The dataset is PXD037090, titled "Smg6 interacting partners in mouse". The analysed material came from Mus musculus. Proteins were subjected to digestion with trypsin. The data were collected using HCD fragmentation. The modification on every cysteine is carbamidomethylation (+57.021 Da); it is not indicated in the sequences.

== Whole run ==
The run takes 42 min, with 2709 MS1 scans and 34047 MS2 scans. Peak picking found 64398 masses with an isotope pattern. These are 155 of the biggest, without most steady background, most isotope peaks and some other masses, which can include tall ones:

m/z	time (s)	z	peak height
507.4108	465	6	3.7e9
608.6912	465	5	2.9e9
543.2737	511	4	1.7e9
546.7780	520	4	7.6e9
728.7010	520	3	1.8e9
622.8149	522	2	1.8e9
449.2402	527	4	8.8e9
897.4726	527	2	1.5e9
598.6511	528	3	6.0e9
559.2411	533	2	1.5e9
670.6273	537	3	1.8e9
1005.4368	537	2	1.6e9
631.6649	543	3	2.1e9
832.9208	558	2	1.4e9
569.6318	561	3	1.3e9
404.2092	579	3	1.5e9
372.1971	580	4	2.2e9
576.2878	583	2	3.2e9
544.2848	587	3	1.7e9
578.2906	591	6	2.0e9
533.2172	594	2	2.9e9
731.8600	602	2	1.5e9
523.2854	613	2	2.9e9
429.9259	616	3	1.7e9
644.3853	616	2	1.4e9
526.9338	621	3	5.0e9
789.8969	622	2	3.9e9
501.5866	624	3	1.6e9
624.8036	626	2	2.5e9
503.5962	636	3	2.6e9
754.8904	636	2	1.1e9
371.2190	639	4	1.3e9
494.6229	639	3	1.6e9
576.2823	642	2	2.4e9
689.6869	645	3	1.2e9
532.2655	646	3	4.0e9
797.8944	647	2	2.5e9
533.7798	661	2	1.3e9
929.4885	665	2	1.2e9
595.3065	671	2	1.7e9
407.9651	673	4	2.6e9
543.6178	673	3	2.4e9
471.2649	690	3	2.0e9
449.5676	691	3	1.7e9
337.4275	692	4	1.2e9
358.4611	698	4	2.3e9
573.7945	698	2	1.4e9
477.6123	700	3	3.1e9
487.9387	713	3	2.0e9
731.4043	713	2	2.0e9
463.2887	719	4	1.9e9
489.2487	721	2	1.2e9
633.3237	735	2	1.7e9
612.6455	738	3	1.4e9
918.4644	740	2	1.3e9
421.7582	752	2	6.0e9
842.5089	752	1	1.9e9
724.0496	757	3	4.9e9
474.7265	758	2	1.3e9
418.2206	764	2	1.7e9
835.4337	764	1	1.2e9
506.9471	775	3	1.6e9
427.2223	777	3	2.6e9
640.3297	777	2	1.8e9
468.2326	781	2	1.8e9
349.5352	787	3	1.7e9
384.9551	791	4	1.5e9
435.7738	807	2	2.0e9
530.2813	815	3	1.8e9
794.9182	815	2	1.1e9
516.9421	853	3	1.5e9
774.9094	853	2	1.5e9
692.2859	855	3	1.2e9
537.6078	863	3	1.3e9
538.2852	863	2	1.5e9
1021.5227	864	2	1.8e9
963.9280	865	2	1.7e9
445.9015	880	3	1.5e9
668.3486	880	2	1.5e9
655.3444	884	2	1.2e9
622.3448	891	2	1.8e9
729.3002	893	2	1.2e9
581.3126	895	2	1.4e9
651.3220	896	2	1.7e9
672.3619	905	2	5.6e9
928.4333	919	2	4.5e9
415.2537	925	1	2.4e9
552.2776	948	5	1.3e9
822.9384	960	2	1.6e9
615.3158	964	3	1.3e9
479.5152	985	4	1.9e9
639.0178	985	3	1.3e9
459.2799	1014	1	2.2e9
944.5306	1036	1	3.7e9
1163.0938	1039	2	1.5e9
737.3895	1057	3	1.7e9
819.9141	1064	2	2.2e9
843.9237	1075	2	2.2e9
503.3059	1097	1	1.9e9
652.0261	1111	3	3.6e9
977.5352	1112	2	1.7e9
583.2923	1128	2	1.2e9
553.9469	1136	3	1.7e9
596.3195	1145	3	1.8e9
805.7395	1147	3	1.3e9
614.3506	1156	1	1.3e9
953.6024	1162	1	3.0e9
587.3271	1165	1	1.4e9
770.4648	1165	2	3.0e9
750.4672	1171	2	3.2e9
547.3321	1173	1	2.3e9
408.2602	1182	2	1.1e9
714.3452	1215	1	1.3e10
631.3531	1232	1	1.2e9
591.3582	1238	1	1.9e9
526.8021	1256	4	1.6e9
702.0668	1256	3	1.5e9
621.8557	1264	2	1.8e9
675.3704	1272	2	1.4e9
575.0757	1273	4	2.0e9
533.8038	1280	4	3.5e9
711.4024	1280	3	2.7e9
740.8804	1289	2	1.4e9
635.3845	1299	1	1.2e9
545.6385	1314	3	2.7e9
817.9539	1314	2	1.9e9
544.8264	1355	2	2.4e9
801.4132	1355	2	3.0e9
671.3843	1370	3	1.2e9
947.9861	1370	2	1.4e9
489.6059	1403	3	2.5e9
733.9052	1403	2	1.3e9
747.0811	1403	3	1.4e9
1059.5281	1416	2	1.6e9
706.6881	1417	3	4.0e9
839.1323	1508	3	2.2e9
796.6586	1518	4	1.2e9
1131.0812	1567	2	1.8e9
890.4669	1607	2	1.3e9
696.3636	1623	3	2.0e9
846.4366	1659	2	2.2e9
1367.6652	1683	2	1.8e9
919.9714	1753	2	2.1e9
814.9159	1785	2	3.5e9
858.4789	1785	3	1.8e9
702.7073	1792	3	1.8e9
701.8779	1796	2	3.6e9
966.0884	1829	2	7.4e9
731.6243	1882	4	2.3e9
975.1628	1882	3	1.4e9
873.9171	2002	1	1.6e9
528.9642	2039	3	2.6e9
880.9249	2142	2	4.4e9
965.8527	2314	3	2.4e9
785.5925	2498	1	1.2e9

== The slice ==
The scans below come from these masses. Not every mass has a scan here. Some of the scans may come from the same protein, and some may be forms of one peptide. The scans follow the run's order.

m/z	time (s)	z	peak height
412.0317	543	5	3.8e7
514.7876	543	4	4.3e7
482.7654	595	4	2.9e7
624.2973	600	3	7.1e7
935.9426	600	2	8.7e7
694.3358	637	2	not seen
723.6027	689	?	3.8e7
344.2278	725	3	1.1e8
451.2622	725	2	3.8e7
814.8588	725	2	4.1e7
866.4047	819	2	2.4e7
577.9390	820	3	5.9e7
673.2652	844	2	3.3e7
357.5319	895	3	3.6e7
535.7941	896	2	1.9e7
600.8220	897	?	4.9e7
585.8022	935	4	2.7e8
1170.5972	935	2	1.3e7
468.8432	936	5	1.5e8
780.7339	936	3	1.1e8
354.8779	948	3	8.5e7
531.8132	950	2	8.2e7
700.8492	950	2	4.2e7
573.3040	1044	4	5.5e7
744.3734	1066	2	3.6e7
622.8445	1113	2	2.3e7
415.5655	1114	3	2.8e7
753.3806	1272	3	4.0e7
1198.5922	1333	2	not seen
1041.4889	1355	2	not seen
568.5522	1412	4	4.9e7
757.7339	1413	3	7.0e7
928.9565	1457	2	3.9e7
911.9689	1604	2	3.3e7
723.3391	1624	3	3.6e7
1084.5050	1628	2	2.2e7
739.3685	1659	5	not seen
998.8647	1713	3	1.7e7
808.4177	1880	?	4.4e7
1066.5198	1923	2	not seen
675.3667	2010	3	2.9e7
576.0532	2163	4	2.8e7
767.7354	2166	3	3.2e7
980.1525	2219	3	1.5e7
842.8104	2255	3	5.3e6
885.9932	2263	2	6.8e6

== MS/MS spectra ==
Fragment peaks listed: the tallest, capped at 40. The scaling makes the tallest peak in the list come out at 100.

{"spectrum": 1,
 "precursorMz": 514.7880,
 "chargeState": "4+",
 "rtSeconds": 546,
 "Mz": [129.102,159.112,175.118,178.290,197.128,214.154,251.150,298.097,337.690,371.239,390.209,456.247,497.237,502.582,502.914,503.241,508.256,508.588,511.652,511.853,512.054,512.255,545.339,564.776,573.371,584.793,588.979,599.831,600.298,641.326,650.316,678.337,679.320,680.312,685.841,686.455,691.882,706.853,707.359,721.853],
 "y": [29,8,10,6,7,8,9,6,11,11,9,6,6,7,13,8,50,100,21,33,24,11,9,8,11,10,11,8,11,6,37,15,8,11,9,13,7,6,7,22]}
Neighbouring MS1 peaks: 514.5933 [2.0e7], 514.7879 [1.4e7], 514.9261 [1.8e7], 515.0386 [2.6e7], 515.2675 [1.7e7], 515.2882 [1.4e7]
Identified fragments: 129.102 = y(1)-H2O, 251.150 = b(2), 337.690 = b(6)++, 573.371 = y(5), 641.326 = b(12)-H2O++, 650.316 = b(12)++, 685.841 = b(13)++, 686.455 = y(6), 691.882 = y(13)++
Top hit: HLSAHKPSPENTALLQGKK, probability 0.90
Protein: Centromere protein C (Cenpc, P49452)

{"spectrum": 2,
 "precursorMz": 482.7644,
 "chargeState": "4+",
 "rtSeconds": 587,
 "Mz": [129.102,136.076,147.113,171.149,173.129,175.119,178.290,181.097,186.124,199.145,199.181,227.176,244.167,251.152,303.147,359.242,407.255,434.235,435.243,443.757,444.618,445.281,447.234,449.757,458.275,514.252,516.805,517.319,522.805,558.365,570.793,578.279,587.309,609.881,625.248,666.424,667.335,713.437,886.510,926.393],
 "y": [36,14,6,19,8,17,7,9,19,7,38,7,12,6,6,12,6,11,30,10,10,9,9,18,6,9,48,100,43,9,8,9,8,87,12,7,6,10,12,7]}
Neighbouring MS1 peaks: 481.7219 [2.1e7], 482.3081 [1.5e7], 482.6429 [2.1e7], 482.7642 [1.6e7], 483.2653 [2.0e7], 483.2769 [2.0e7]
Compared with scan 1, the neutral mass is about 128.09 Da lighter. The peaks in common include scan 1's b(2). Moved by the same mass: that scan's y(5) to 445.281 (y(4) here), y(6) to 558.365 (y(5) here).
Identified fragments: 129.102 = y(1)-H2O, 147.113 = y(1), 186.124 = y(2)-H2O, 251.152 = b(2), 445.281 = y(4), 558.365 = y(5), 570.793 = y(11)-NH3++
Top hit: HLSAHKPSPENTALLQGK, probability 0.60
Protein: Centromere protein C (Cenpc, P49452), if the peptide is right

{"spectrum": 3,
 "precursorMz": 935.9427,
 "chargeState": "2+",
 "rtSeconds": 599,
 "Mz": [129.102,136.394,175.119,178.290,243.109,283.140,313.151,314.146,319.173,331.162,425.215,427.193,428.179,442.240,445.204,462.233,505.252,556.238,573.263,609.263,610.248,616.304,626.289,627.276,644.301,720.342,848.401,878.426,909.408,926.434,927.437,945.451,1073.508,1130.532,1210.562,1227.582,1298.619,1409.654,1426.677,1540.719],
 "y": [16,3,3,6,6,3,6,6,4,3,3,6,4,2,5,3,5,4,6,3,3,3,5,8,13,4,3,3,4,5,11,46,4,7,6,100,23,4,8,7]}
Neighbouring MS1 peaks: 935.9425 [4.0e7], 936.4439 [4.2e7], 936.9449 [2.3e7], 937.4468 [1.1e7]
Identified fragments: 175.119 = y(1), 243.109 = internal NQ, 283.140 = internal PGQ, 313.151 = b(3)-H2O, 314.146 = internal NQA, 319.173 = y(3), 331.162 = b(3), 427.193 = b(4)-H2O, 428.179 = b(4)-NH3, 442.240 = internal KNQA, 445.204 = b(4), 505.252 = y(4), 556.238 = b(5)-NH3, 573.263 = b(5), 616.304 = a(6), 626.289 = b(6)-H2O, 627.276 = b(6)-NH3, 644.301 = b(6), 720.342 = y(6), 848.401 = y(8), 878.426 = y(17)++, 909.408 = b(9)-NH3, 926.434 = b(9), 927.437 = precursor-NH3++, 945.451 = y(9), 1073.508 = y(10), 1130.532 = y(11), 1210.562 = y(12)-NH3, 1227.582 = y(12), 1298.619 = y(13), 1409.654 = y(14)-NH3, 1426.677 = y(14), 1540.719 = y(15)
Top hit: DSKNQAPGQPGASQWGSR, probability 0.99
Protein: DAZ-associated protein 1 (Dazap1, Q9JII5)

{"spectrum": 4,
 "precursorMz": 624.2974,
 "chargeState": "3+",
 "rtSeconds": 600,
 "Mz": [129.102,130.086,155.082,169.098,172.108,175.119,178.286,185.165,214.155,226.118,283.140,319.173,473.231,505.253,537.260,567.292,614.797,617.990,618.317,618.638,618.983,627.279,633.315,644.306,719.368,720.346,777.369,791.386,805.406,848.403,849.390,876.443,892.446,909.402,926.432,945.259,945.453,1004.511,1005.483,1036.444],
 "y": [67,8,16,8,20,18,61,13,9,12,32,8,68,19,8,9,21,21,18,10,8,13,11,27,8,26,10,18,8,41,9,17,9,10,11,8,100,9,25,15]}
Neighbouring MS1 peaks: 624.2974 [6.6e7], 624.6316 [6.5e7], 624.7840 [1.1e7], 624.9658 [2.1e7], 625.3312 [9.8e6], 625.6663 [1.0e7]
The same neutral mass as scan 3, at another charge and at about the same time. The peaks in common include scan 3's b(6), b(9), y(1), y(3), y(4), y(6), y(8) and y(9).
Identified fragments: 155.082 = internal PG, 169.098 = internal AP, 175.119 = y(1), 226.118 = internal QP, 283.140 = internal PGQ, 319.173 = y(3), 473.231 = y(9)++, 505.253 = y(4), 537.260 = y(10)++, 627.279 = b(6)-NH3, 633.315 = y(5), 644.306 = b(6), 720.346 = y(6), 791.386 = y(7), 848.403 = y(8), 909.402 = b(9)-NH3, 926.432 = b(9), 945.453 = y(9), 1005.483 = b(10)-H2O
Top hit: DSKNQAPGQPGASQWGSR, probability 0.99
Protein: DAZ-associated protein 1 (Dazap1, Q9JII5)

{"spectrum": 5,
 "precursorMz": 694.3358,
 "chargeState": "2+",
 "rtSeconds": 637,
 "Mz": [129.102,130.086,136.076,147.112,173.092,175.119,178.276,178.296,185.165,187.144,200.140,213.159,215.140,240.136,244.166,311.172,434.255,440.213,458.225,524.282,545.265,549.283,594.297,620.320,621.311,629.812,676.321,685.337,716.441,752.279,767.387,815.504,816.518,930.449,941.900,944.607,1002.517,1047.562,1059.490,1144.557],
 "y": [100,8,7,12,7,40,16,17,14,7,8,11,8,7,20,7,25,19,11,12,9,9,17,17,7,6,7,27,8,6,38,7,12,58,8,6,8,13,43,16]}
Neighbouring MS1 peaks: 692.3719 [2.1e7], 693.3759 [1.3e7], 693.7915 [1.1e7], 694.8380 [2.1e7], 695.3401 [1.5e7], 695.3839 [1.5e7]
Identified fragments: 136.076 = immonium Y, 173.092 = a(2), 175.119 = y(1), 200.140 = internal AK, 311.172 = b(3)-H2O, 434.255 = y(3), 440.213 = b(4)-H2O, 458.225 = b(4), 549.283 = y(4), 594.297 = y(9)++, 620.320 = y(5), 629.812 = y(10)++, 685.337 = precursor-H2O++, 767.387 = y(6), 930.449 = y(7), 1059.490 = y(8)
Top hit: EAKEYFADMKR, probability 0.99
Protein: DNA topoisomerase 2-alpha (Top2a, Q01320)

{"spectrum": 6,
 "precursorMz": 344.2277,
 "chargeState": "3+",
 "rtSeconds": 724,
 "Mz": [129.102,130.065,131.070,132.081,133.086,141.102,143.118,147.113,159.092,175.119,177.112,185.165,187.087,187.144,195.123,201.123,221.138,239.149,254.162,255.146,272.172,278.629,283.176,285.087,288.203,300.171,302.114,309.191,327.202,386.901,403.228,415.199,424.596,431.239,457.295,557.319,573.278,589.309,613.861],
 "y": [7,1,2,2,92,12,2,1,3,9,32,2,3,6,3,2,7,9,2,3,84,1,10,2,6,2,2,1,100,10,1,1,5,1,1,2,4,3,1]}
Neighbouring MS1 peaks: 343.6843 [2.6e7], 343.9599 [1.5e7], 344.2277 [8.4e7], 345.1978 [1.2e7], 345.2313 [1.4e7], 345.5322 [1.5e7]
Identified fragments: none
Top hit: unidentified

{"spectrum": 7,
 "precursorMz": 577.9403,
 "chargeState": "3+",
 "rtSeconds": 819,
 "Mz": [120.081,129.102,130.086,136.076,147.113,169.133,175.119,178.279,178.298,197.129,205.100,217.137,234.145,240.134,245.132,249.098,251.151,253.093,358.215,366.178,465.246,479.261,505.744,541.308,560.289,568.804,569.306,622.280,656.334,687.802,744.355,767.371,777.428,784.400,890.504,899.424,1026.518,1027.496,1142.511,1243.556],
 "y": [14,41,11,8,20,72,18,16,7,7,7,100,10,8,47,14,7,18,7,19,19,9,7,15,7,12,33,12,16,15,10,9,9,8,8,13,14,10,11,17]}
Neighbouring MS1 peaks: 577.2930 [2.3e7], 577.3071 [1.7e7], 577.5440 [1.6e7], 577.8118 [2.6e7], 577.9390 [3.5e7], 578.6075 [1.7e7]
Identified fragments: 129.102 = y(1)-H2O, 130.086 = y(1)-NH3, 147.113 = y(1), 217.137 = a(2), 245.132 = b(2), 251.151 = internal HI, 358.215 = b(3), 541.308 = y(5), 622.280 = y(11)++, 656.334 = y(6), 687.802 = y(12)++, 744.355 = y(13)++, 767.371 = y(7)-NH3, 784.400 = y(7), 899.424 = y(8), 1027.496 = y(9), 1142.511 = y(10), 1243.556 = y(11)
Top hit: IMIMTDQDQDGSHIK, probability 0.99
Protein: DNA topoisomerase 2-alpha (Top2a, Q01320) (or a close relative)

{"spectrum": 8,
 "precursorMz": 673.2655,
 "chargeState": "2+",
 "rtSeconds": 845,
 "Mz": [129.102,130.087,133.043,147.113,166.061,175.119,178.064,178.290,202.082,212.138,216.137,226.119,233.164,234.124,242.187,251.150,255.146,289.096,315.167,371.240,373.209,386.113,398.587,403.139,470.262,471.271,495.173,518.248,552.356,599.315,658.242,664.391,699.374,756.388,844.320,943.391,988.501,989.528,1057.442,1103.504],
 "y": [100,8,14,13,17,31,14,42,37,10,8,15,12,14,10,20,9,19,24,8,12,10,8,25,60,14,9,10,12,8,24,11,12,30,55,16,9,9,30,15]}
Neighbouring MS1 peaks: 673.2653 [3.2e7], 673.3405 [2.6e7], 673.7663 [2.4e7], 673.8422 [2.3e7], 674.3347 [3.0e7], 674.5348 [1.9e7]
Identified fragments: 133.043 = a(1), 175.119 = y(1), 289.096 = b(2), 386.113 = b(3)-NH3, 403.139 = b(3), 658.242 = y(4), 844.320 = y(5), 943.391 = y(6)
Top hit: CQNVWYCCR, probability 0.99
Protein: Zinc finger MYND domain-containing protein 10 (Zmynd10, Q99ML0)

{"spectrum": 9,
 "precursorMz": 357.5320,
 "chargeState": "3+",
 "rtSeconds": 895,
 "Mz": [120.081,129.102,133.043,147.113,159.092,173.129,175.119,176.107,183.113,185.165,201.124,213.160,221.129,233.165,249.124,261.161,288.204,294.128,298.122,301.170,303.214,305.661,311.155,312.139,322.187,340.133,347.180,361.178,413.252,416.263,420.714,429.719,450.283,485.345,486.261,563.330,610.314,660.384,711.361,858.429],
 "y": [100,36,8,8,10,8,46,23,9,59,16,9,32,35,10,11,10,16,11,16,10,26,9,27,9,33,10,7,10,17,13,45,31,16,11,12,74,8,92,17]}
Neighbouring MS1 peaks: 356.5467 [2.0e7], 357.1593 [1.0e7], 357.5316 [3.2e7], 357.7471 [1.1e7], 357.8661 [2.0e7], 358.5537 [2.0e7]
Identified fragments: 120.081 = immonium F, 133.043 = immonium C(cam), 175.119 = y(1), 185.165 = a(2), 213.160 = b(2), 221.129 = internal FT-CO, 233.165 = internal LF-CO, 249.124 = internal FT, 261.161 = internal LF, 303.214 = y(2), 305.661 = y(4)++, 347.180 = y(5)-H2O++, 420.714 = y(6)-H2O++, 429.719 = y(6)++, 450.283 = y(3), 486.261 = y(7)++, 610.314 = y(4), 711.361 = y(5), 858.429 = y(6)
Top hit: VLFTCFKR, probability 0.99
Protein: DNA topoisomerase 2-alpha (Top2a, Q01320) (or a close relative)

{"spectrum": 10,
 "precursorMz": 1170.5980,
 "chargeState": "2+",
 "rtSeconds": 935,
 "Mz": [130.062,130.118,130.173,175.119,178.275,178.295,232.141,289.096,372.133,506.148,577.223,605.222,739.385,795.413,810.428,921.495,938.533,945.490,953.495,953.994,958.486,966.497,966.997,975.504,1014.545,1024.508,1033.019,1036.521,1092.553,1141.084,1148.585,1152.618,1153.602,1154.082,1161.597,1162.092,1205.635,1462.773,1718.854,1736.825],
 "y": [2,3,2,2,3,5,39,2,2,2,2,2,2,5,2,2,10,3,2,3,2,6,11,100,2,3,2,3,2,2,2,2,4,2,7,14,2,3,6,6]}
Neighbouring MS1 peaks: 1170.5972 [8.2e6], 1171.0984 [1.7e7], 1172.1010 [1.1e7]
Identified fragments: 175.119 = y(1), 232.141 = y(2), 372.133 = internal PNC, 795.413 = y(7), 966.497 = y(18)-H2O++, 966.997 = y(18)-NH3++, 975.504 = y(18)++, 1024.508 = y(19)-NH3++, 1033.019 = y(19)++, 1092.553 = y(10)-NH3, 1161.597 = precursor-H2O++, 1162.092 = precursor-NH3++, 1205.635 = y(11)-NH3, 1462.773 = y(14)-NH3
Top hit: FKDPNCVGTVLASRPHTLDGR, probability 0.90
Protein: DAZ-associated protein 1 (Dazap1, Q9JII5)

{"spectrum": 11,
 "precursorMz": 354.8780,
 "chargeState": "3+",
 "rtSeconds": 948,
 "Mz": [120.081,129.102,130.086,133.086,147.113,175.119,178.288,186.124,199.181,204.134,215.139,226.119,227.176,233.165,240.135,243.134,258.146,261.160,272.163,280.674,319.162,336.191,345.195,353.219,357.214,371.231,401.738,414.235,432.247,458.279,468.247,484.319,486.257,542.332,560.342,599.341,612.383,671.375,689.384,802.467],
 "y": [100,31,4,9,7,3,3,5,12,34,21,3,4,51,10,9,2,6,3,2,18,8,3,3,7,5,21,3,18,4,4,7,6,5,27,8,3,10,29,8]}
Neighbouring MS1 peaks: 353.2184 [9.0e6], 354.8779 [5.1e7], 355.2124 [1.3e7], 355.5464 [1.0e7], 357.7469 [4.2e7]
Identified fragments: 120.081 = immonium F, 129.102 = y(1)-H2O, 130.086 = y(1)-NH3, 147.113 = y(1), 186.124 = y(2)-H2O, 199.181 = internal IL-CO, 204.134 = y(2), 215.139 = internal LE-CO, 227.176 = internal IL, 233.165 = a(2), 240.135 = internal EK-H2O, 243.134 = internal LE, 258.146 = internal EK, 261.160 = b(2), 272.163 = y(5)-NH3++, 280.674 = y(5)++, 319.162 = y(3), 336.191 = y(6)-H2O++, 345.195 = y(6)++, 353.219 = internal LEK-H2O, 357.214 = internal KID, 371.231 = internal LEK, 401.738 = y(7)++, 414.235 = y(4)-H2O, 432.247 = y(4), 458.279 = y(8)++, 486.257 = internal EKID, 542.332 = y(5)-H2O, 560.342 = y(5), 671.375 = y(6)-H2O, 689.384 = y(6), 802.467 = y(7)
Top hit: FILEKIDGK, probability 0.99
Protein: DNA topoisomerase 2-alpha (Top2a, Q01320)

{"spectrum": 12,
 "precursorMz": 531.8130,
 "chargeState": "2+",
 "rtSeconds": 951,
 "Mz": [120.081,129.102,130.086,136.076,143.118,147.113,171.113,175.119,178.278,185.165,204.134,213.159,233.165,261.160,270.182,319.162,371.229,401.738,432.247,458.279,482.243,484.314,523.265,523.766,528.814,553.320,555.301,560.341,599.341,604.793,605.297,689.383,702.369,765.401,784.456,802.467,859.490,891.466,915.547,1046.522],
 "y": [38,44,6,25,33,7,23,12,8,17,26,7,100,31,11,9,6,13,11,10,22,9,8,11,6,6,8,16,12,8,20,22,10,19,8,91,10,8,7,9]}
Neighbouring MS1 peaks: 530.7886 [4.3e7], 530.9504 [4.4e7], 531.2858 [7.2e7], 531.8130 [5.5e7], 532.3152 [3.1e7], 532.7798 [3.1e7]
The same neutral mass as scan 11, at another charge and at about the same time. Shared peaks include scan 11's y(2), y(3), y(4), y(5), y(6), y(7), y(7)++ and y(8)++.
Identified fragments: 120.081 = immonium F, 129.102 = y(1)-H2O, 130.086 = y(1)-NH3, 147.113 = y(1), 204.134 = y(2), 233.165 = a(2), 261.160 = b(2), 319.162 = y(3), 371.229 = internal LEK, 401.738 = y(7)++, 432.247 = y(4), 458.279 = y(8)++, 484.314 = internal ILEK, 560.341 = y(5), 689.383 = y(6), 784.456 = y(7)-H2O, 802.467 = y(7), 859.490 = b(7), 915.547 = y(8)
Top hit: FILEKIDGK, probability 0.99
Protein: DNA topoisomerase 2-alpha (Top2a, Q01320)

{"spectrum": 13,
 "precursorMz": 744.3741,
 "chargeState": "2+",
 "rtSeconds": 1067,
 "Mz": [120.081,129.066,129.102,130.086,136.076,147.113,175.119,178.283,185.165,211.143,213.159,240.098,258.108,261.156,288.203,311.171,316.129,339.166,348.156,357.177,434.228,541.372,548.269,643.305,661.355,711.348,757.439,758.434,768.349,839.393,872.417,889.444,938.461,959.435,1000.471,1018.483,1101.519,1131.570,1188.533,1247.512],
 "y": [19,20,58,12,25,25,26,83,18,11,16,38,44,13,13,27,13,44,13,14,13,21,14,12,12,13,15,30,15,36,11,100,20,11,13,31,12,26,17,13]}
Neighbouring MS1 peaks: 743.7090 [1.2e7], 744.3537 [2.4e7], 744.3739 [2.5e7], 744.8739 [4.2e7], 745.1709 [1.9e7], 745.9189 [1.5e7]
Identified fragments: 129.102 = y(1)-H2O, 130.086 = y(1)-NH3, 147.113 = y(1), 185.165 = internal VL-CO, 213.159 = internal VL, 240.098 = b(2)-H2O, 258.108 = b(2), 339.166 = b(3)-H2O, 357.177 = b(3), 434.228 = y(4), 548.269 = y(5), 661.355 = y(6), 872.417 = y(8)-NH3, 889.444 = y(8), 1000.471 = y(9)-H2O, 1018.483 = y(9), 1131.570 = y(10)
Top hit: EQVLEPMLNGTEK, probability 0.99
Protein: DNA topoisomerase 2-alpha (Top2a, Q01320)

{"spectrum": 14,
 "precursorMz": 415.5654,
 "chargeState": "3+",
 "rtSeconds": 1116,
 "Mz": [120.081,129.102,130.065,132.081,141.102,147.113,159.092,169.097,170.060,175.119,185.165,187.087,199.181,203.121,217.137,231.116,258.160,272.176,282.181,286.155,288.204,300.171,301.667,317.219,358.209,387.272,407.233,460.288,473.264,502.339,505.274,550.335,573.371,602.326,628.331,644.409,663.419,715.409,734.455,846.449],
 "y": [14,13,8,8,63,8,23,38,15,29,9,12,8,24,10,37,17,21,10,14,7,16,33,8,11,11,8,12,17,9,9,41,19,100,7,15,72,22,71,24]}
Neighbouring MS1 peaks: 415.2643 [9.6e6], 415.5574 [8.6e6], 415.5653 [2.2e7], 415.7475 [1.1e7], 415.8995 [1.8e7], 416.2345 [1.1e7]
Identified fragments: 159.092 = immonium W, 175.119 = y(1), 272.176 = a(2), 300.171 = b(2), 301.667 = y(5)++, 358.209 = y(6)++, 473.264 = y(8)++, 505.274 = y(4), 602.326 = y(5), 715.409 = y(6), 846.449 = y(7)
Top hit: LWVMIPSKDR, probability 0.99
Protein: Centromere protein C (Cenpc, P49452)

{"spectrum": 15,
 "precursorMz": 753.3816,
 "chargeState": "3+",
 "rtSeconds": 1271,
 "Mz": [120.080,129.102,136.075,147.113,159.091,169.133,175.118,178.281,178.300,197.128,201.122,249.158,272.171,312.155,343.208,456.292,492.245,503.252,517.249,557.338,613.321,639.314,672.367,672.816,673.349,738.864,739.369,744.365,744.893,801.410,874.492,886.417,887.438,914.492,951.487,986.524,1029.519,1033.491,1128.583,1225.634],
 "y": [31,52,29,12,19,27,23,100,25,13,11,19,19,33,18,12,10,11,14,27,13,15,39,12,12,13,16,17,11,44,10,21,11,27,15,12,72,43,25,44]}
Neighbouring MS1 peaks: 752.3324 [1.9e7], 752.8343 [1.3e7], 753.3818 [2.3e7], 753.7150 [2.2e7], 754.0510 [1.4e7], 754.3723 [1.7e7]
Identified fragments: 120.080 = immonium F, 169.133 = internal PV-CO, 175.118 = y(1), 197.128 = internal PV, 272.171 = y(2), 312.155 = internal PVD, 343.208 = y(3), 456.292 = y(4), 517.249 = b(9)++, 557.338 = y(5), 613.321 = y(11)++, 672.367 = y(6), 672.816 = b(12)++, 744.365 = y(13)++, 801.410 = y(7), 886.417 = b(8), 914.492 = y(8), 1029.519 = y(9), 1033.491 = b(9), 1128.583 = y(10), 1225.634 = y(11)
Top hit: KAKGEEQDFPVDLEDTIAPR, probability 0.99
Protein: DNA topoisomerase 2-alpha (Top2a, Q01320)

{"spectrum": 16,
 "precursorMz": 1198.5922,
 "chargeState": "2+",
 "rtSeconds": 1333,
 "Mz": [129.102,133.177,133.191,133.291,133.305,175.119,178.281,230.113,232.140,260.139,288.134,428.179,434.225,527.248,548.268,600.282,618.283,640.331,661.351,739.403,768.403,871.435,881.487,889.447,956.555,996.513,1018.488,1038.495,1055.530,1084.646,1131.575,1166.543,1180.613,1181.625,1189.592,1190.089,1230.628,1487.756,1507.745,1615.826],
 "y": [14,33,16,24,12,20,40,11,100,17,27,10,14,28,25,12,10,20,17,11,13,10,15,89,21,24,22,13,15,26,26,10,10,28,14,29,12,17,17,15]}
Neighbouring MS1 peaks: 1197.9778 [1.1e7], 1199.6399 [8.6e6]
Against scan 13, the neutral mass is about 908.44 Da heavier. Shared peaks include that scan's y(4), y(5), y(6), y(8), y(9) and y(10). Moved by the same mass: that scan's b(2) to 1166.543 (b(9) here).
Identified fragments: 129.102 = y(1)-H2O, 230.113 = internal TQ, 260.139 = a(2), 288.134 = b(2), 434.225 = y(4), 548.268 = y(5), 600.282 = b(5)-H2O, 618.283 = b(5), 661.351 = y(6), 871.435 = y(8)-H2O, 889.447 = y(8), 1018.488 = y(9), 1038.495 = b(8), 1131.575 = y(10), 1166.543 = b(9), 1189.592 = precursor-H2O++, 1190.089 = precursor-NH3++, 1230.628 = y(11), 1487.756 = y(13), 1507.745 = b(12), 1615.826 = y(14)
Top hit: TWTQTYKEQVLEPMLNGTEK, probability 0.99
Protein: DNA topoisomerase 2-alpha (Top2a, Q01320)

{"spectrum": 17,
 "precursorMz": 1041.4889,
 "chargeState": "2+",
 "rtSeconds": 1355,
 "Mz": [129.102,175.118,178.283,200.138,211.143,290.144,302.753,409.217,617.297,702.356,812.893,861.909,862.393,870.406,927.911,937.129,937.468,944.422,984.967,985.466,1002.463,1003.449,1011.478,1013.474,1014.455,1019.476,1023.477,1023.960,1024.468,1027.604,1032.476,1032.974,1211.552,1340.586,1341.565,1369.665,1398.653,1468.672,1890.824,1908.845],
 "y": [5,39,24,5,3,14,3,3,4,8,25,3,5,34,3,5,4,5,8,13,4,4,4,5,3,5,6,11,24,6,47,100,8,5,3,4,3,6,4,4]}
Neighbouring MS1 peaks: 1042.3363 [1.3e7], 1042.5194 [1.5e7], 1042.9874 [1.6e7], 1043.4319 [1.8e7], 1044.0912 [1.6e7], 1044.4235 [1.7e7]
Identified fragments: 175.118 = y(1), 200.138 = a(2), 290.144 = y(2), 812.893 = y(12)++, 870.406 = y(13)++, 927.911 = y(14)++, 1032.476 = precursor-H2O++, 1032.974 = precursor-NH3++, 1211.552 = y(9), 1340.586 = y(10), 1468.672 = y(11), 1890.824 = b(15)-NH3
Top hit: QVDDRKEWLTNFMEDR, probability 0.99
Protein: DNA topoisomerase 2-alpha (Top2a, Q01320)

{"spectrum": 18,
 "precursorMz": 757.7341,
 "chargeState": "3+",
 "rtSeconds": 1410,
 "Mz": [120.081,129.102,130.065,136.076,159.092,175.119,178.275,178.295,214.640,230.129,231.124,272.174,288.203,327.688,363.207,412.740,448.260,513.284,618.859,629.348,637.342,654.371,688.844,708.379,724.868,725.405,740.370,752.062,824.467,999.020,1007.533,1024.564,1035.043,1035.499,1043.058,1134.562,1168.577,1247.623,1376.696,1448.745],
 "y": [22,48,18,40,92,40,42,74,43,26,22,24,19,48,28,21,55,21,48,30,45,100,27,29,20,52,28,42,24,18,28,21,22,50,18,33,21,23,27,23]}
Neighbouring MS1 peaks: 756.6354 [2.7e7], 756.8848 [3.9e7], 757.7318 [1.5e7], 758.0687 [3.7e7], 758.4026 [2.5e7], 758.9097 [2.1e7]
Identified fragments: 136.076 = immonium Y, 159.092 = immonium W, 175.119 = y(1), 214.640 = y(3)++, 230.129 = a(2), 272.174 = y(2), 327.688 = y(5)++, 363.207 = y(6)++, 412.740 = y(7)++, 448.260 = y(8)++, 618.859 = y(11)++, 637.342 = y(5)-NH3, 654.371 = y(5), 688.844 = b(11)++, 708.379 = y(6)-NH3, 725.405 = y(6), 752.062 = precursor-NH3+++, 824.467 = y(7), 999.020 = y(17)-NH3++, 1007.533 = y(17)++, 1024.564 = y(9), 1035.499 = b(8), 1043.058 = y(18)++, 1134.562 = b(9), 1247.623 = b(10), 1376.696 = b(11)
Top hit: WAETYRLDVLEAVAPERPR, probability 0.99
Protein: Zinc finger MYND domain-containing protein 10 (Zmynd10, Q99ML0)

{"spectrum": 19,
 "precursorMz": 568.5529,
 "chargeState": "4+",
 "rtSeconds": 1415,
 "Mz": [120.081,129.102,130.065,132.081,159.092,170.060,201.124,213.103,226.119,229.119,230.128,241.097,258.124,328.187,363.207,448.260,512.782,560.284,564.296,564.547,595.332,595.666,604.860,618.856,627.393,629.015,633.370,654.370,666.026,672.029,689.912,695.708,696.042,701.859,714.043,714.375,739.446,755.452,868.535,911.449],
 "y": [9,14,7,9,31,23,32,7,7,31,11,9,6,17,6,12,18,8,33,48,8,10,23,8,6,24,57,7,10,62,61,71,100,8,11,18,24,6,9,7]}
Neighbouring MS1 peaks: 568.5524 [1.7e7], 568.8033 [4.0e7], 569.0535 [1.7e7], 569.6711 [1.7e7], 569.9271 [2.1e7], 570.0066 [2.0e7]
Same neutral mass as scan 18, in a different charge state and at about the same time. Recurring here: that scan's y(5), y(6)++, y(8)++ and y(11)++.
Identified fragments: 159.092 = immonium W, 230.128 = a(2), 258.124 = b(2), 328.187 = internal LDV, 363.207 = y(6)++, 448.260 = y(8)++, 512.782 = y(9)++, 564.296 = precursor-NH3++++, 564.547 = precursor-NH3++++ iso1, 595.332 = y(15)+++, 595.666 = y(15)+++ iso1, 618.856 = y(11)++, 629.015 = y(16)+++, 654.370 = y(5), 672.029 = y(17)+++, 695.708 = y(18)+++, 696.042 = y(18)+++ iso1
Top hit: WAETYRLDVLEAVAPERPR, probability 0.99
Protein: Zinc finger MYND domain-containing protein 10 (Zmynd10, Q99ML0)

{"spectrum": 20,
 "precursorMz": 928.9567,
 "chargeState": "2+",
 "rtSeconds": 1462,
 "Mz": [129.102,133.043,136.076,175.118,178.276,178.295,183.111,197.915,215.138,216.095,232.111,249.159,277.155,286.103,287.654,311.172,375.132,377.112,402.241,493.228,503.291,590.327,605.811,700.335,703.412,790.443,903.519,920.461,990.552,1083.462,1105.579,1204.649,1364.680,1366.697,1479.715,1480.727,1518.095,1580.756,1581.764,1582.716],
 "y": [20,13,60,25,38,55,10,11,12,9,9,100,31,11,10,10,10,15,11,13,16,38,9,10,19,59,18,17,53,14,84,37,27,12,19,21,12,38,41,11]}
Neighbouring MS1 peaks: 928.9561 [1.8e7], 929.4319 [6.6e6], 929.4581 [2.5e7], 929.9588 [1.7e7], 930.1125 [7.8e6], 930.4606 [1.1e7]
Identified fragments: 133.043 = immonium C(cam), 136.076 = immonium Y, 175.118 = y(1), 215.138 = internal IT, 249.159 = a(2), 277.155 = b(2), 375.132 = internal DCV, 377.112 = internal TDC, 402.241 = y(3), 493.228 = b(4), 503.291 = y(4), 590.327 = y(5), 703.412 = y(6), 790.443 = y(7), 903.519 = y(8), 990.552 = y(9), 1105.579 = y(10), 1204.649 = y(11), 1364.680 = y(12), 1479.715 = y(13), 1480.727 = y(13) iso1, 1580.756 = y(14), 1581.764 = y(14) iso1
Top hit: YITDCVDSLSLSTLNR, probability 0.99
Protein: Zinc finger MYND domain-containing protein 10 (Zmynd10, Q99ML0)

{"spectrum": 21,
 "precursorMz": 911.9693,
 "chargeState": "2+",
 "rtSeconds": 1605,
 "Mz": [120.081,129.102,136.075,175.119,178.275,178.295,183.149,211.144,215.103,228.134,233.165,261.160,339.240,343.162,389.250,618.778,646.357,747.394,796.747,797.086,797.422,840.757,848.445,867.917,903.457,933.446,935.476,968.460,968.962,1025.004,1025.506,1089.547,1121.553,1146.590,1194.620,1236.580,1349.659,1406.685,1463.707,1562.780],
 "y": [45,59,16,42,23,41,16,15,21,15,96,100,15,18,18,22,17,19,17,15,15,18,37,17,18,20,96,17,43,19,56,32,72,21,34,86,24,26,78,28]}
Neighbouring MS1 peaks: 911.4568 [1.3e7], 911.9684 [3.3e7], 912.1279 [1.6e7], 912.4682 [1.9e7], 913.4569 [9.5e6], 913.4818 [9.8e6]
Identified fragments: 120.081 = immonium F, 175.119 = y(1), 228.134 = internal GGL, 233.165 = a(2), 261.160 = b(2), 343.162 = internal GGLD, 389.250 = y(3), 747.394 = y(6), 848.445 = y(7), 903.457 = precursor-NH3++, 935.476 = y(8), 1121.553 = y(9), 1236.580 = y(10), 1349.659 = y(11), 1406.685 = y(12), 1463.707 = y(13), 1562.780 = y(14)
Top hit: LFVGGLDWSTTQETLR, probability 0.99
Protein: DAZ-associated protein 1 (Dazap1, Q9JII5)

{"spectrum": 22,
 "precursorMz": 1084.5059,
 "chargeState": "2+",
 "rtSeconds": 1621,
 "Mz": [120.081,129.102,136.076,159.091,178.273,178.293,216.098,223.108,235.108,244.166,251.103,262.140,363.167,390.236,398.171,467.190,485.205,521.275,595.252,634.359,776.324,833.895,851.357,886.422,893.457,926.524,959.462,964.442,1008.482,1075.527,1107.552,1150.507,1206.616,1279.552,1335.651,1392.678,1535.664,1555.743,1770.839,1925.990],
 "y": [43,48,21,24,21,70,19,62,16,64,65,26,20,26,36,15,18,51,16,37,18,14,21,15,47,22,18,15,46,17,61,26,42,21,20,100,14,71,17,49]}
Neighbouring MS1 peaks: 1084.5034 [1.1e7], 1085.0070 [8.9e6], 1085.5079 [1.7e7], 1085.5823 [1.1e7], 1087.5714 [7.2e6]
Identified fragments: 120.081 = immonium F, 129.102 = y(1)-H2O, 136.076 = immonium Y, 216.098 = internal SQ, 223.108 = a(2), 235.108 = internal FS, 251.103 = b(2), 262.140 = y(2), 363.167 = internal FSQ, 390.236 = y(3), 398.171 = b(3), 467.190 = b(4)-H2O, 485.205 = b(4), 521.275 = y(4), 595.252 = b(5)-H2O, 634.359 = y(5), 776.324 = b(6), 833.895 = y(14)-NH3++, 893.457 = y(7), 959.462 = y(16)++, 1008.482 = y(8), 1107.552 = y(9), 1206.616 = y(10), 1335.651 = y(11), 1392.678 = y(12), 1555.743 = y(13), 1770.839 = y(15)
Top hit: SYFSQYGEVVDCVIMKDK, probability 0.99
Protein: DAZ-associated protein 1 (Dazap1, Q9JII5)

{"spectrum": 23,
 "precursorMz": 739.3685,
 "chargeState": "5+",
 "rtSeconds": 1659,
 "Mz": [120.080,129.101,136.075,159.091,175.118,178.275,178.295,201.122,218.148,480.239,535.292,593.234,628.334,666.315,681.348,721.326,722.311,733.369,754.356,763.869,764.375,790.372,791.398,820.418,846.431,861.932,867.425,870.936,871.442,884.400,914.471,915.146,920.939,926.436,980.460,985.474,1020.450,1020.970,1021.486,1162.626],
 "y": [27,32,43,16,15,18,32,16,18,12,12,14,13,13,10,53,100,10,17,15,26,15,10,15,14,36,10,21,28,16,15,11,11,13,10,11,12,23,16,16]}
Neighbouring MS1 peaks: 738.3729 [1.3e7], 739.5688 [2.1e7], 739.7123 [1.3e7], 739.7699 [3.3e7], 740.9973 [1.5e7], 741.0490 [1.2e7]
Identified fragments: none
Top hit: not identified

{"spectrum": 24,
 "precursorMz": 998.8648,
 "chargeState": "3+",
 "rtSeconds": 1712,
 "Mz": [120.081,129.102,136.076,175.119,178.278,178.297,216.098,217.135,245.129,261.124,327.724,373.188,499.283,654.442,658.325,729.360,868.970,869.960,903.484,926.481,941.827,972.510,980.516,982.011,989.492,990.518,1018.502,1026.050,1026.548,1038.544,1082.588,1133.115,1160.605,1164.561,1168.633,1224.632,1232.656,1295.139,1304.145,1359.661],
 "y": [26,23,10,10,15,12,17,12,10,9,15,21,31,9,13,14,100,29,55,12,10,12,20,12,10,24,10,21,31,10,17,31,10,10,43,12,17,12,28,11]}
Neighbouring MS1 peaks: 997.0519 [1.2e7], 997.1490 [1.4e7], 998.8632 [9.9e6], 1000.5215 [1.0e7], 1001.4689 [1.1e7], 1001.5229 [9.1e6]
Identified fragments: 120.081 = immonium F, 175.119 = y(1), 217.135 = internal PF-CO, 245.129 = internal PF, 327.724 = y(5)++, 373.188 = internal PFQ, 499.283 = y(8)++, 654.442 = y(5), 658.325 = b(6), 729.360 = b(7), 868.970 = y(15)++, 903.484 = y(24)+++, 926.481 = y(16)++, 941.827 = y(25)+++, 980.516 = y(8)-NH3, 982.011 = y(17)-NH3++, 990.518 = y(17)++, 1026.050 = y(18)++, 1026.548 = y(18)++ iso1, 1038.544 = b(20)-H2O++, 1082.588 = y(19)++, 1133.115 = y(20)++, 1168.633 = y(21)++, 1232.656 = y(22)++
Top hit: LGDPFQATLAKDPETAELVPMDLIRPR selected as M+1, probability 0.90
Protein: Centromere protein C (Cenpc, P49452)

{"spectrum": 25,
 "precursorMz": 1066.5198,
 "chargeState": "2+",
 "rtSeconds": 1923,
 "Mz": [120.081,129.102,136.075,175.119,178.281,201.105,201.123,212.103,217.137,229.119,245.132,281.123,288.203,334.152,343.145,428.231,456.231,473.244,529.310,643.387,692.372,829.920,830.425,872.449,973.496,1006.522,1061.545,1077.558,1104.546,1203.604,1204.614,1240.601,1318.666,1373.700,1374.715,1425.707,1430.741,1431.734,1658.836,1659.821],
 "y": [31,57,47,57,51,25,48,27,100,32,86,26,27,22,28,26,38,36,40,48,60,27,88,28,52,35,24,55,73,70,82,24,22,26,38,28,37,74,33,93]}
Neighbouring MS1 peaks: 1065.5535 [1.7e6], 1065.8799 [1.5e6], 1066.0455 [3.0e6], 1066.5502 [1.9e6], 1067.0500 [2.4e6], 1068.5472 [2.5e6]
Identified fragments: 120.081 = immonium F, 136.075 = immonium Y, 175.119 = y(1), 201.123 = a(2), 229.119 = b(2), 529.310 = y(5), 692.372 = y(6), 1006.522 = y(9), 1077.558 = y(10), 1425.707 = y(13)
Top hit: DIISDYSNFASQVYGPLSR, probability 0.90
Protein: Cilia- and flagella-associated protein 91 (Cfap91, Q8BRC6)
Probable second peptide in the scan: MLLDPMGGIVMTNDGNAILR (2+), giving 245.132 = b(2), 288.203 = y(2), 473.244 = b(4), 643.387 = y(6), 1104.546 = y(10), 1430.741 = y(14), 1658.836 = y(16)

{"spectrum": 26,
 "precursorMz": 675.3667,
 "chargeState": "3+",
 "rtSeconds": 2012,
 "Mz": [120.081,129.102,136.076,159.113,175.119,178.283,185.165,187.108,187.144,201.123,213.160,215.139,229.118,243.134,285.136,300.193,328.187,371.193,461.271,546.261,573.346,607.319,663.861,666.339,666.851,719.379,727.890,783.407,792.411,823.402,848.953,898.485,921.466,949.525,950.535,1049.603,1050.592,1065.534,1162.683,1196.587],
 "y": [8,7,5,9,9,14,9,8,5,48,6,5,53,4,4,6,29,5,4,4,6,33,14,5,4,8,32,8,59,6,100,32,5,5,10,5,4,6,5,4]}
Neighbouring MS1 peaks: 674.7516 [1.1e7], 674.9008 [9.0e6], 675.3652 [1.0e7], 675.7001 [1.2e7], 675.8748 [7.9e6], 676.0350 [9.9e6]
Identified fragments: 175.119 = y(1), 185.165 = internal LV-CO, 201.123 = a(2), 213.160 = internal LV, 215.139 = internal LE-CO, 229.118 = b(2), 243.134 = internal LE, 300.193 = a(3), 328.187 = b(3), 371.193 = internal LEQ, 573.346 = y(4), 607.319 = y(9)++, 663.861 = y(10)++, 719.379 = y(11)-NH3++, 727.890 = y(11)++, 783.407 = y(12)-H2O++, 792.411 = y(12)++, 848.953 = y(13)++, 898.485 = y(14)++
Top hit: DLVLEQIPEIWDRLER, probability 0.99
Protein: Zinc finger MYND domain-containing protein 10 (Zmynd10, Q99ML0)

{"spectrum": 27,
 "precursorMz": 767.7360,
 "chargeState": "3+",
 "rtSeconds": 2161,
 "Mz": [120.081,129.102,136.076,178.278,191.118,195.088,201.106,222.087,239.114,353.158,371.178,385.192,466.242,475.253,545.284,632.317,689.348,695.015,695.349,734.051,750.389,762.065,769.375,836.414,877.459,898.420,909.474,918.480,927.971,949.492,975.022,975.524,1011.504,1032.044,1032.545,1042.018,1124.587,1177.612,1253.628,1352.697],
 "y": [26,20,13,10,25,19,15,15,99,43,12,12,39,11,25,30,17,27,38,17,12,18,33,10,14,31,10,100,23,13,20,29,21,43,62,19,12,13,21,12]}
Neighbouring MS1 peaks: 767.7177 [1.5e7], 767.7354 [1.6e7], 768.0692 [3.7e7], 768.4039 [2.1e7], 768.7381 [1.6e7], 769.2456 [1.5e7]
Identified fragments: 239.114 = b(2), 353.158 = b(3), 371.178 = internal LPC, 385.192 = y(6)++, 466.242 = b(4), 475.253 = b(8)++, 545.284 = y(4), 632.317 = y(5), 734.051 = y(18)+++, 762.065 = precursor-NH3+++, 769.375 = y(6), 836.414 = b(7), 898.420 = y(7), 909.474 = y(15)-H2O++, 918.480 = y(15)++, 949.492 = b(8), 975.022 = y(16)++, 975.524 = y(16)++ iso1, 1011.504 = y(8), 1032.044 = y(17)++, 1032.545 = y(17)++ iso1, 1124.587 = y(9), 1177.612 = b(10), 1253.628 = y(10), 1352.697 = y(11)
Top hit: THNLPCLLVELLEHSPWSR, probability 0.90
Protein: Zinc finger MYND domain-containing protein 10 (Zmynd10, Q99ML0)

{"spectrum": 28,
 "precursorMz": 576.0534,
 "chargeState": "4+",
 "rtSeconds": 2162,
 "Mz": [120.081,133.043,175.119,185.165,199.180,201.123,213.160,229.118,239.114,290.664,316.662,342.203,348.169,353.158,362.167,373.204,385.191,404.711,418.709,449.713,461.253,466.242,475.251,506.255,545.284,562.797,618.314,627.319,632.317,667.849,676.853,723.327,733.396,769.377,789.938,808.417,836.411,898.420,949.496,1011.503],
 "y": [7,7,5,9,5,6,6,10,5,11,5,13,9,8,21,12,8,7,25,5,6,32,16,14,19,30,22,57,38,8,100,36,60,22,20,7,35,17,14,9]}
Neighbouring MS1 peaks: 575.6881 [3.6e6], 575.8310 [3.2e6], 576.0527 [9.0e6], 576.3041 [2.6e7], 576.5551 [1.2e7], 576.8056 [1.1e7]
Same neutral mass as scan 27, at another charge and at about the same time. Shared peaks include scan 27's b(8), b(8)++, y(4), y(5), y(6), y(6)++, y(7) and y(8).
Identified fragments: 133.043 = immonium C(cam), 175.119 = y(1), 185.165 = internal LV-CO, 201.123 = internal VE-CO, 213.160 = internal LV, 229.118 = internal VE, 239.114 = b(2), 316.662 = y(5)++, 342.203 = internal LVE, 353.158 = b(3), 362.167 = b(6)++, 385.191 = y(6)++, 418.709 = b(7)++, 449.713 = y(7)++, 466.242 = b(4), 475.251 = b(8)++, 506.255 = y(8)++, 545.284 = y(4), 562.797 = y(9)++, 618.314 = y(10)-H2O++, 627.319 = y(10)++, 632.317 = y(5), 667.849 = y(11)-H2O++, 676.853 = y(11)++, 723.327 = b(6), 733.396 = y(12)++, 769.377 = y(6), 789.938 = y(13)++, 808.417 = a(7), 836.411 = b(7), 898.420 = y(7), 949.496 = b(8), 1011.503 = y(8)
Top hit: THNLPCLLVELLEHSPWSR, probability 0.99
Protein: Zinc finger MYND domain-containing protein 10 (Zmynd10, Q99ML0)

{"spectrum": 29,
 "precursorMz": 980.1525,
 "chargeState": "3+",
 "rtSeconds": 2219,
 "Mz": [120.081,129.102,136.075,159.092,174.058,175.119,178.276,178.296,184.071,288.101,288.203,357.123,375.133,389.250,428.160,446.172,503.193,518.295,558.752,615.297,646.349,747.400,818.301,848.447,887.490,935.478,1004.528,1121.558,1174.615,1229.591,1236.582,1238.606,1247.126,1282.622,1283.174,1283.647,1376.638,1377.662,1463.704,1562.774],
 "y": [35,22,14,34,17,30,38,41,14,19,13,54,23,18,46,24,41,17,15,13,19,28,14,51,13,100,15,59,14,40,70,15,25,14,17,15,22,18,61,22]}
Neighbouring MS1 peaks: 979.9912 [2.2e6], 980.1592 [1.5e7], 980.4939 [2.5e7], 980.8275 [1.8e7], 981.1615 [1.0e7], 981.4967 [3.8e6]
Relative to scan 21, the neutral mass is about 1115.51 Da heavier. Recurring here: scan 21's y(3), y(6), y(7), y(8), y(9), y(10), y(13) and y(14).
Identified fragments: 120.081 = immonium F, 159.092 = immonium W, 174.058 = b(1), 175.119 = y(1), 288.101 = b(2), 288.203 = y(2), 357.123 = b(3)-H2O, 375.133 = b(3), 389.250 = y(3), 428.160 = b(4)-H2O, 446.172 = b(4), 503.193 = b(5), 518.295 = y(4), 558.752 = b(11)++, 615.297 = b(12)++, 646.349 = y(5), 747.400 = y(6), 818.301 = b(8), 848.447 = y(7), 935.478 = y(8), 1004.528 = y(18)++, 1121.558 = y(9), 1229.591 = b(12), 1236.582 = y(10), 1238.606 = y(23)-NH3++, 1247.126 = y(23)++, 1376.638 = b(13), 1463.704 = y(13), 1562.774 = y(14)
Top hit: (ac)-MNSAGADEIGKLFVGGLDWSTTQETLR, probability 0.90
Protein: DAZ-associated protein 1 (Dazap1, Q9JII5)

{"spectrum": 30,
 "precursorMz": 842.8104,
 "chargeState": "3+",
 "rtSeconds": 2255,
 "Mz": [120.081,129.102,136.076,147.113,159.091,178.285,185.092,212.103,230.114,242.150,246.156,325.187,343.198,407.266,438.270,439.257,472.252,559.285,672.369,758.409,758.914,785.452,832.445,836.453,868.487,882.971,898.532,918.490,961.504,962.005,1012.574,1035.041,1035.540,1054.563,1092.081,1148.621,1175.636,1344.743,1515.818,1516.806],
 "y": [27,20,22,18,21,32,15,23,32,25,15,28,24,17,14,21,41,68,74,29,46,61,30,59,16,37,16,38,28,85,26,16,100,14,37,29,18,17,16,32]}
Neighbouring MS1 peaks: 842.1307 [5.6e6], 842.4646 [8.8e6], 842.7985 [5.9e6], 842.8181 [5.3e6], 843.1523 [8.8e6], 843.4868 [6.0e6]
Identified fragments: 136.076 = immonium Y, 159.091 = immonium W, 246.156 = y(2), 472.252 = y(4), 559.285 = y(5), 672.369 = y(6), 785.452 = y(7), 868.487 = b(8), 898.532 = y(8), 1012.574 = y(9), 1054.563 = b(9), 1175.636 = y(10)
Top hit: LNKLDGQVWIALYNLLLSPEAR, probability 0.90
Protein: Zinc finger MYND domain-containing protein 10 (Zmynd10, Q99ML0)

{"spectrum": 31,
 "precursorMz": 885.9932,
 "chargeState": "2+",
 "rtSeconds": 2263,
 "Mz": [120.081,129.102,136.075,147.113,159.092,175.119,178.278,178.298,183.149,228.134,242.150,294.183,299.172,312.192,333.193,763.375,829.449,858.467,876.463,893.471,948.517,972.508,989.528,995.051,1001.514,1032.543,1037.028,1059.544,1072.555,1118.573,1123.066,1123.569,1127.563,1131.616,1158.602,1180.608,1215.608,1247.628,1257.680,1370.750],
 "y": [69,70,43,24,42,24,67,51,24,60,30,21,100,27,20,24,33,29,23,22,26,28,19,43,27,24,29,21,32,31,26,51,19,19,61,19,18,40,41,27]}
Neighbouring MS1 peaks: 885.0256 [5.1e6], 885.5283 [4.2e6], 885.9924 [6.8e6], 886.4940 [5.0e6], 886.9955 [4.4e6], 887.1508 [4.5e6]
Identified fragments: 129.102 = y(1)-H2O, 147.113 = y(1), 159.092 = immonium W, 183.149 = a(2), 294.183 = b(3)-H2O, 312.192 = b(3), 333.193 = y(2), 763.375 = y(6), 829.449 = y(14)++, 858.467 = y(7)-H2O, 876.463 = y(7), 972.508 = y(8)-NH3, 1118.573 = y(9), 1247.628 = y(10)
Top hit: IPTLVEELIAVEMWK, probability 0.99
Protein: Zinc finger MYND domain-containing protein 10 (Zmynd10, Q99ML0)

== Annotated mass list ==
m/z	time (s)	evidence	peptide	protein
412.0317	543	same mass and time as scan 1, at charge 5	HLSAHKPSPENTALLQGKK	Cenpc
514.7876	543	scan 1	HLSAHKPSPENTALLQGKK	Cenpc
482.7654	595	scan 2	HLSAHKPSPENTALLQGK (uncertain)	Cenpc, if the peptide is right
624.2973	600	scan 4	DSKNQAPGQPGASQWGSR	Dazap1
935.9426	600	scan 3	DSKNQAPGQPGASQWGSR	Dazap1
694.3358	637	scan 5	EAKEYFADMKR	Top2a
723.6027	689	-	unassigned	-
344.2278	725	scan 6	unassigned	-
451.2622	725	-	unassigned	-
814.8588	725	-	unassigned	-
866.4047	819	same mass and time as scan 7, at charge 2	IMIMTDQDQDGSHIK	Top2a (or a close relative)
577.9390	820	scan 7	IMIMTDQDQDGSHIK	Top2a (or a close relative)
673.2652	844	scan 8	CQNVWYCCR	Zmynd10
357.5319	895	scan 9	VLFTCFKR	Top2a (or a close relative)
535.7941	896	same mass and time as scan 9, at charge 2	VLFTCFKR	Top2a (or a close relative)
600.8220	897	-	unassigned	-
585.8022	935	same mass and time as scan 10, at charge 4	FKDPNCVGTVLASRPHTLDGR	Dazap1
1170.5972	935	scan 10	FKDPNCVGTVLASRPHTLDGR	Dazap1
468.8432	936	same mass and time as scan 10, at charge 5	FKDPNCVGTVLASRPHTLDGR	Dazap1
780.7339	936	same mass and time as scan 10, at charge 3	FKDPNCVGTVLASRPHTLDGR	Dazap1
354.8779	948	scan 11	FILEKIDGK	Top2a
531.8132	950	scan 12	FILEKIDGK	Top2a
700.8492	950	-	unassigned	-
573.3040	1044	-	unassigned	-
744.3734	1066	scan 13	EQVLEPMLNGTEK	Top2a
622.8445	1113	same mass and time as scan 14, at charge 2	LWVMIPSKDR	Cenpc
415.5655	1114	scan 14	LWVMIPSKDR	Cenpc
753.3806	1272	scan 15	KAKGEEQDFPVDLEDTIAPR	Top2a
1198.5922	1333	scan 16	TWTQTYKEQVLEPMLNGTEK	Top2a
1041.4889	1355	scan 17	QVDDRKEWLTNFMEDR	Top2a
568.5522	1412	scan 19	WAETYRLDVLEAVAPERPR	Zmynd10
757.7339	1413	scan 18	WAETYRLDVLEAVAPERPR	Zmynd10
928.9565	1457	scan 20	YITDCVDSLSLSTLNR	Zmynd10
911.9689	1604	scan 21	LFVGGLDWSTTQETLR	Dazap1
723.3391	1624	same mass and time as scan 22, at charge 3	SYFSQYGEVVDCVIMKDK	Dazap1
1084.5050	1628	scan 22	SYFSQYGEVVDCVIMKDK	Dazap1
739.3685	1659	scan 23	unassigned	-
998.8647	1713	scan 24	LGDPFQATLAKDPETAELVPMDLIRPR selected as M+1	Cenpc
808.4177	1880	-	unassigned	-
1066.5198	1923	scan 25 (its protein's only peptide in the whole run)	DIISDYSNFASQVYGPLSR	Cfap91 (rests on one peptide)
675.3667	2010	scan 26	DLVLEQIPEIWDRLER	Zmynd10
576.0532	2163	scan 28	THNLPCLLVELLEHSPWSR	Zmynd10
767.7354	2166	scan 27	THNLPCLLVELLEHSPWSR	Zmynd10
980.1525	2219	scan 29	(ac)-MNSAGADEIGKLFVGGLDWSTTQETLR	Dazap1
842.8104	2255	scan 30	LNKLDGQVWIALYNLLLSPEAR	Zmynd10
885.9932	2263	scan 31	IPTLVEELIAVEMWK	Zmynd10

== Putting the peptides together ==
- Scans 1, 14 and 24: 3 peptides of Centromere protein C (Cenpc, P49452). These scans cover residues 285-313 and 781-807 of its 906 residues. Scan 2 may belong here too.
- Scans 3, 4, 10, 21, 22 and 29: 5 peptides of DAZ-associated protein 1 (Dazap1, Q9JII5). These scans cover residues 1-45, 58-78 and 192-209 of its 406 residues.
- Scans 5, 7, 9, 11, 12, 13, 15, 16 and 17: 8 peptides of DNA topoisomerase 2-alpha (Top2a, Q01320). These scans cover residues 535-549, 622-632, 656-671, 728-735, 929-948, 1053-1061 and 1486-1505 of its 1528 residues. 2 of the peptides could also come from a close relative.
- Scans 8, 18, 19, 20, 26, 27, 28, 30 and 31: 7 peptides of Zinc finger MYND domain-containing protein 10 (Zmynd10, Q99ML0). These scans cover residues 68-82, 193-208, 212-230, 255-276, 328-343, 375-393 and 408-416 of its 440 residues.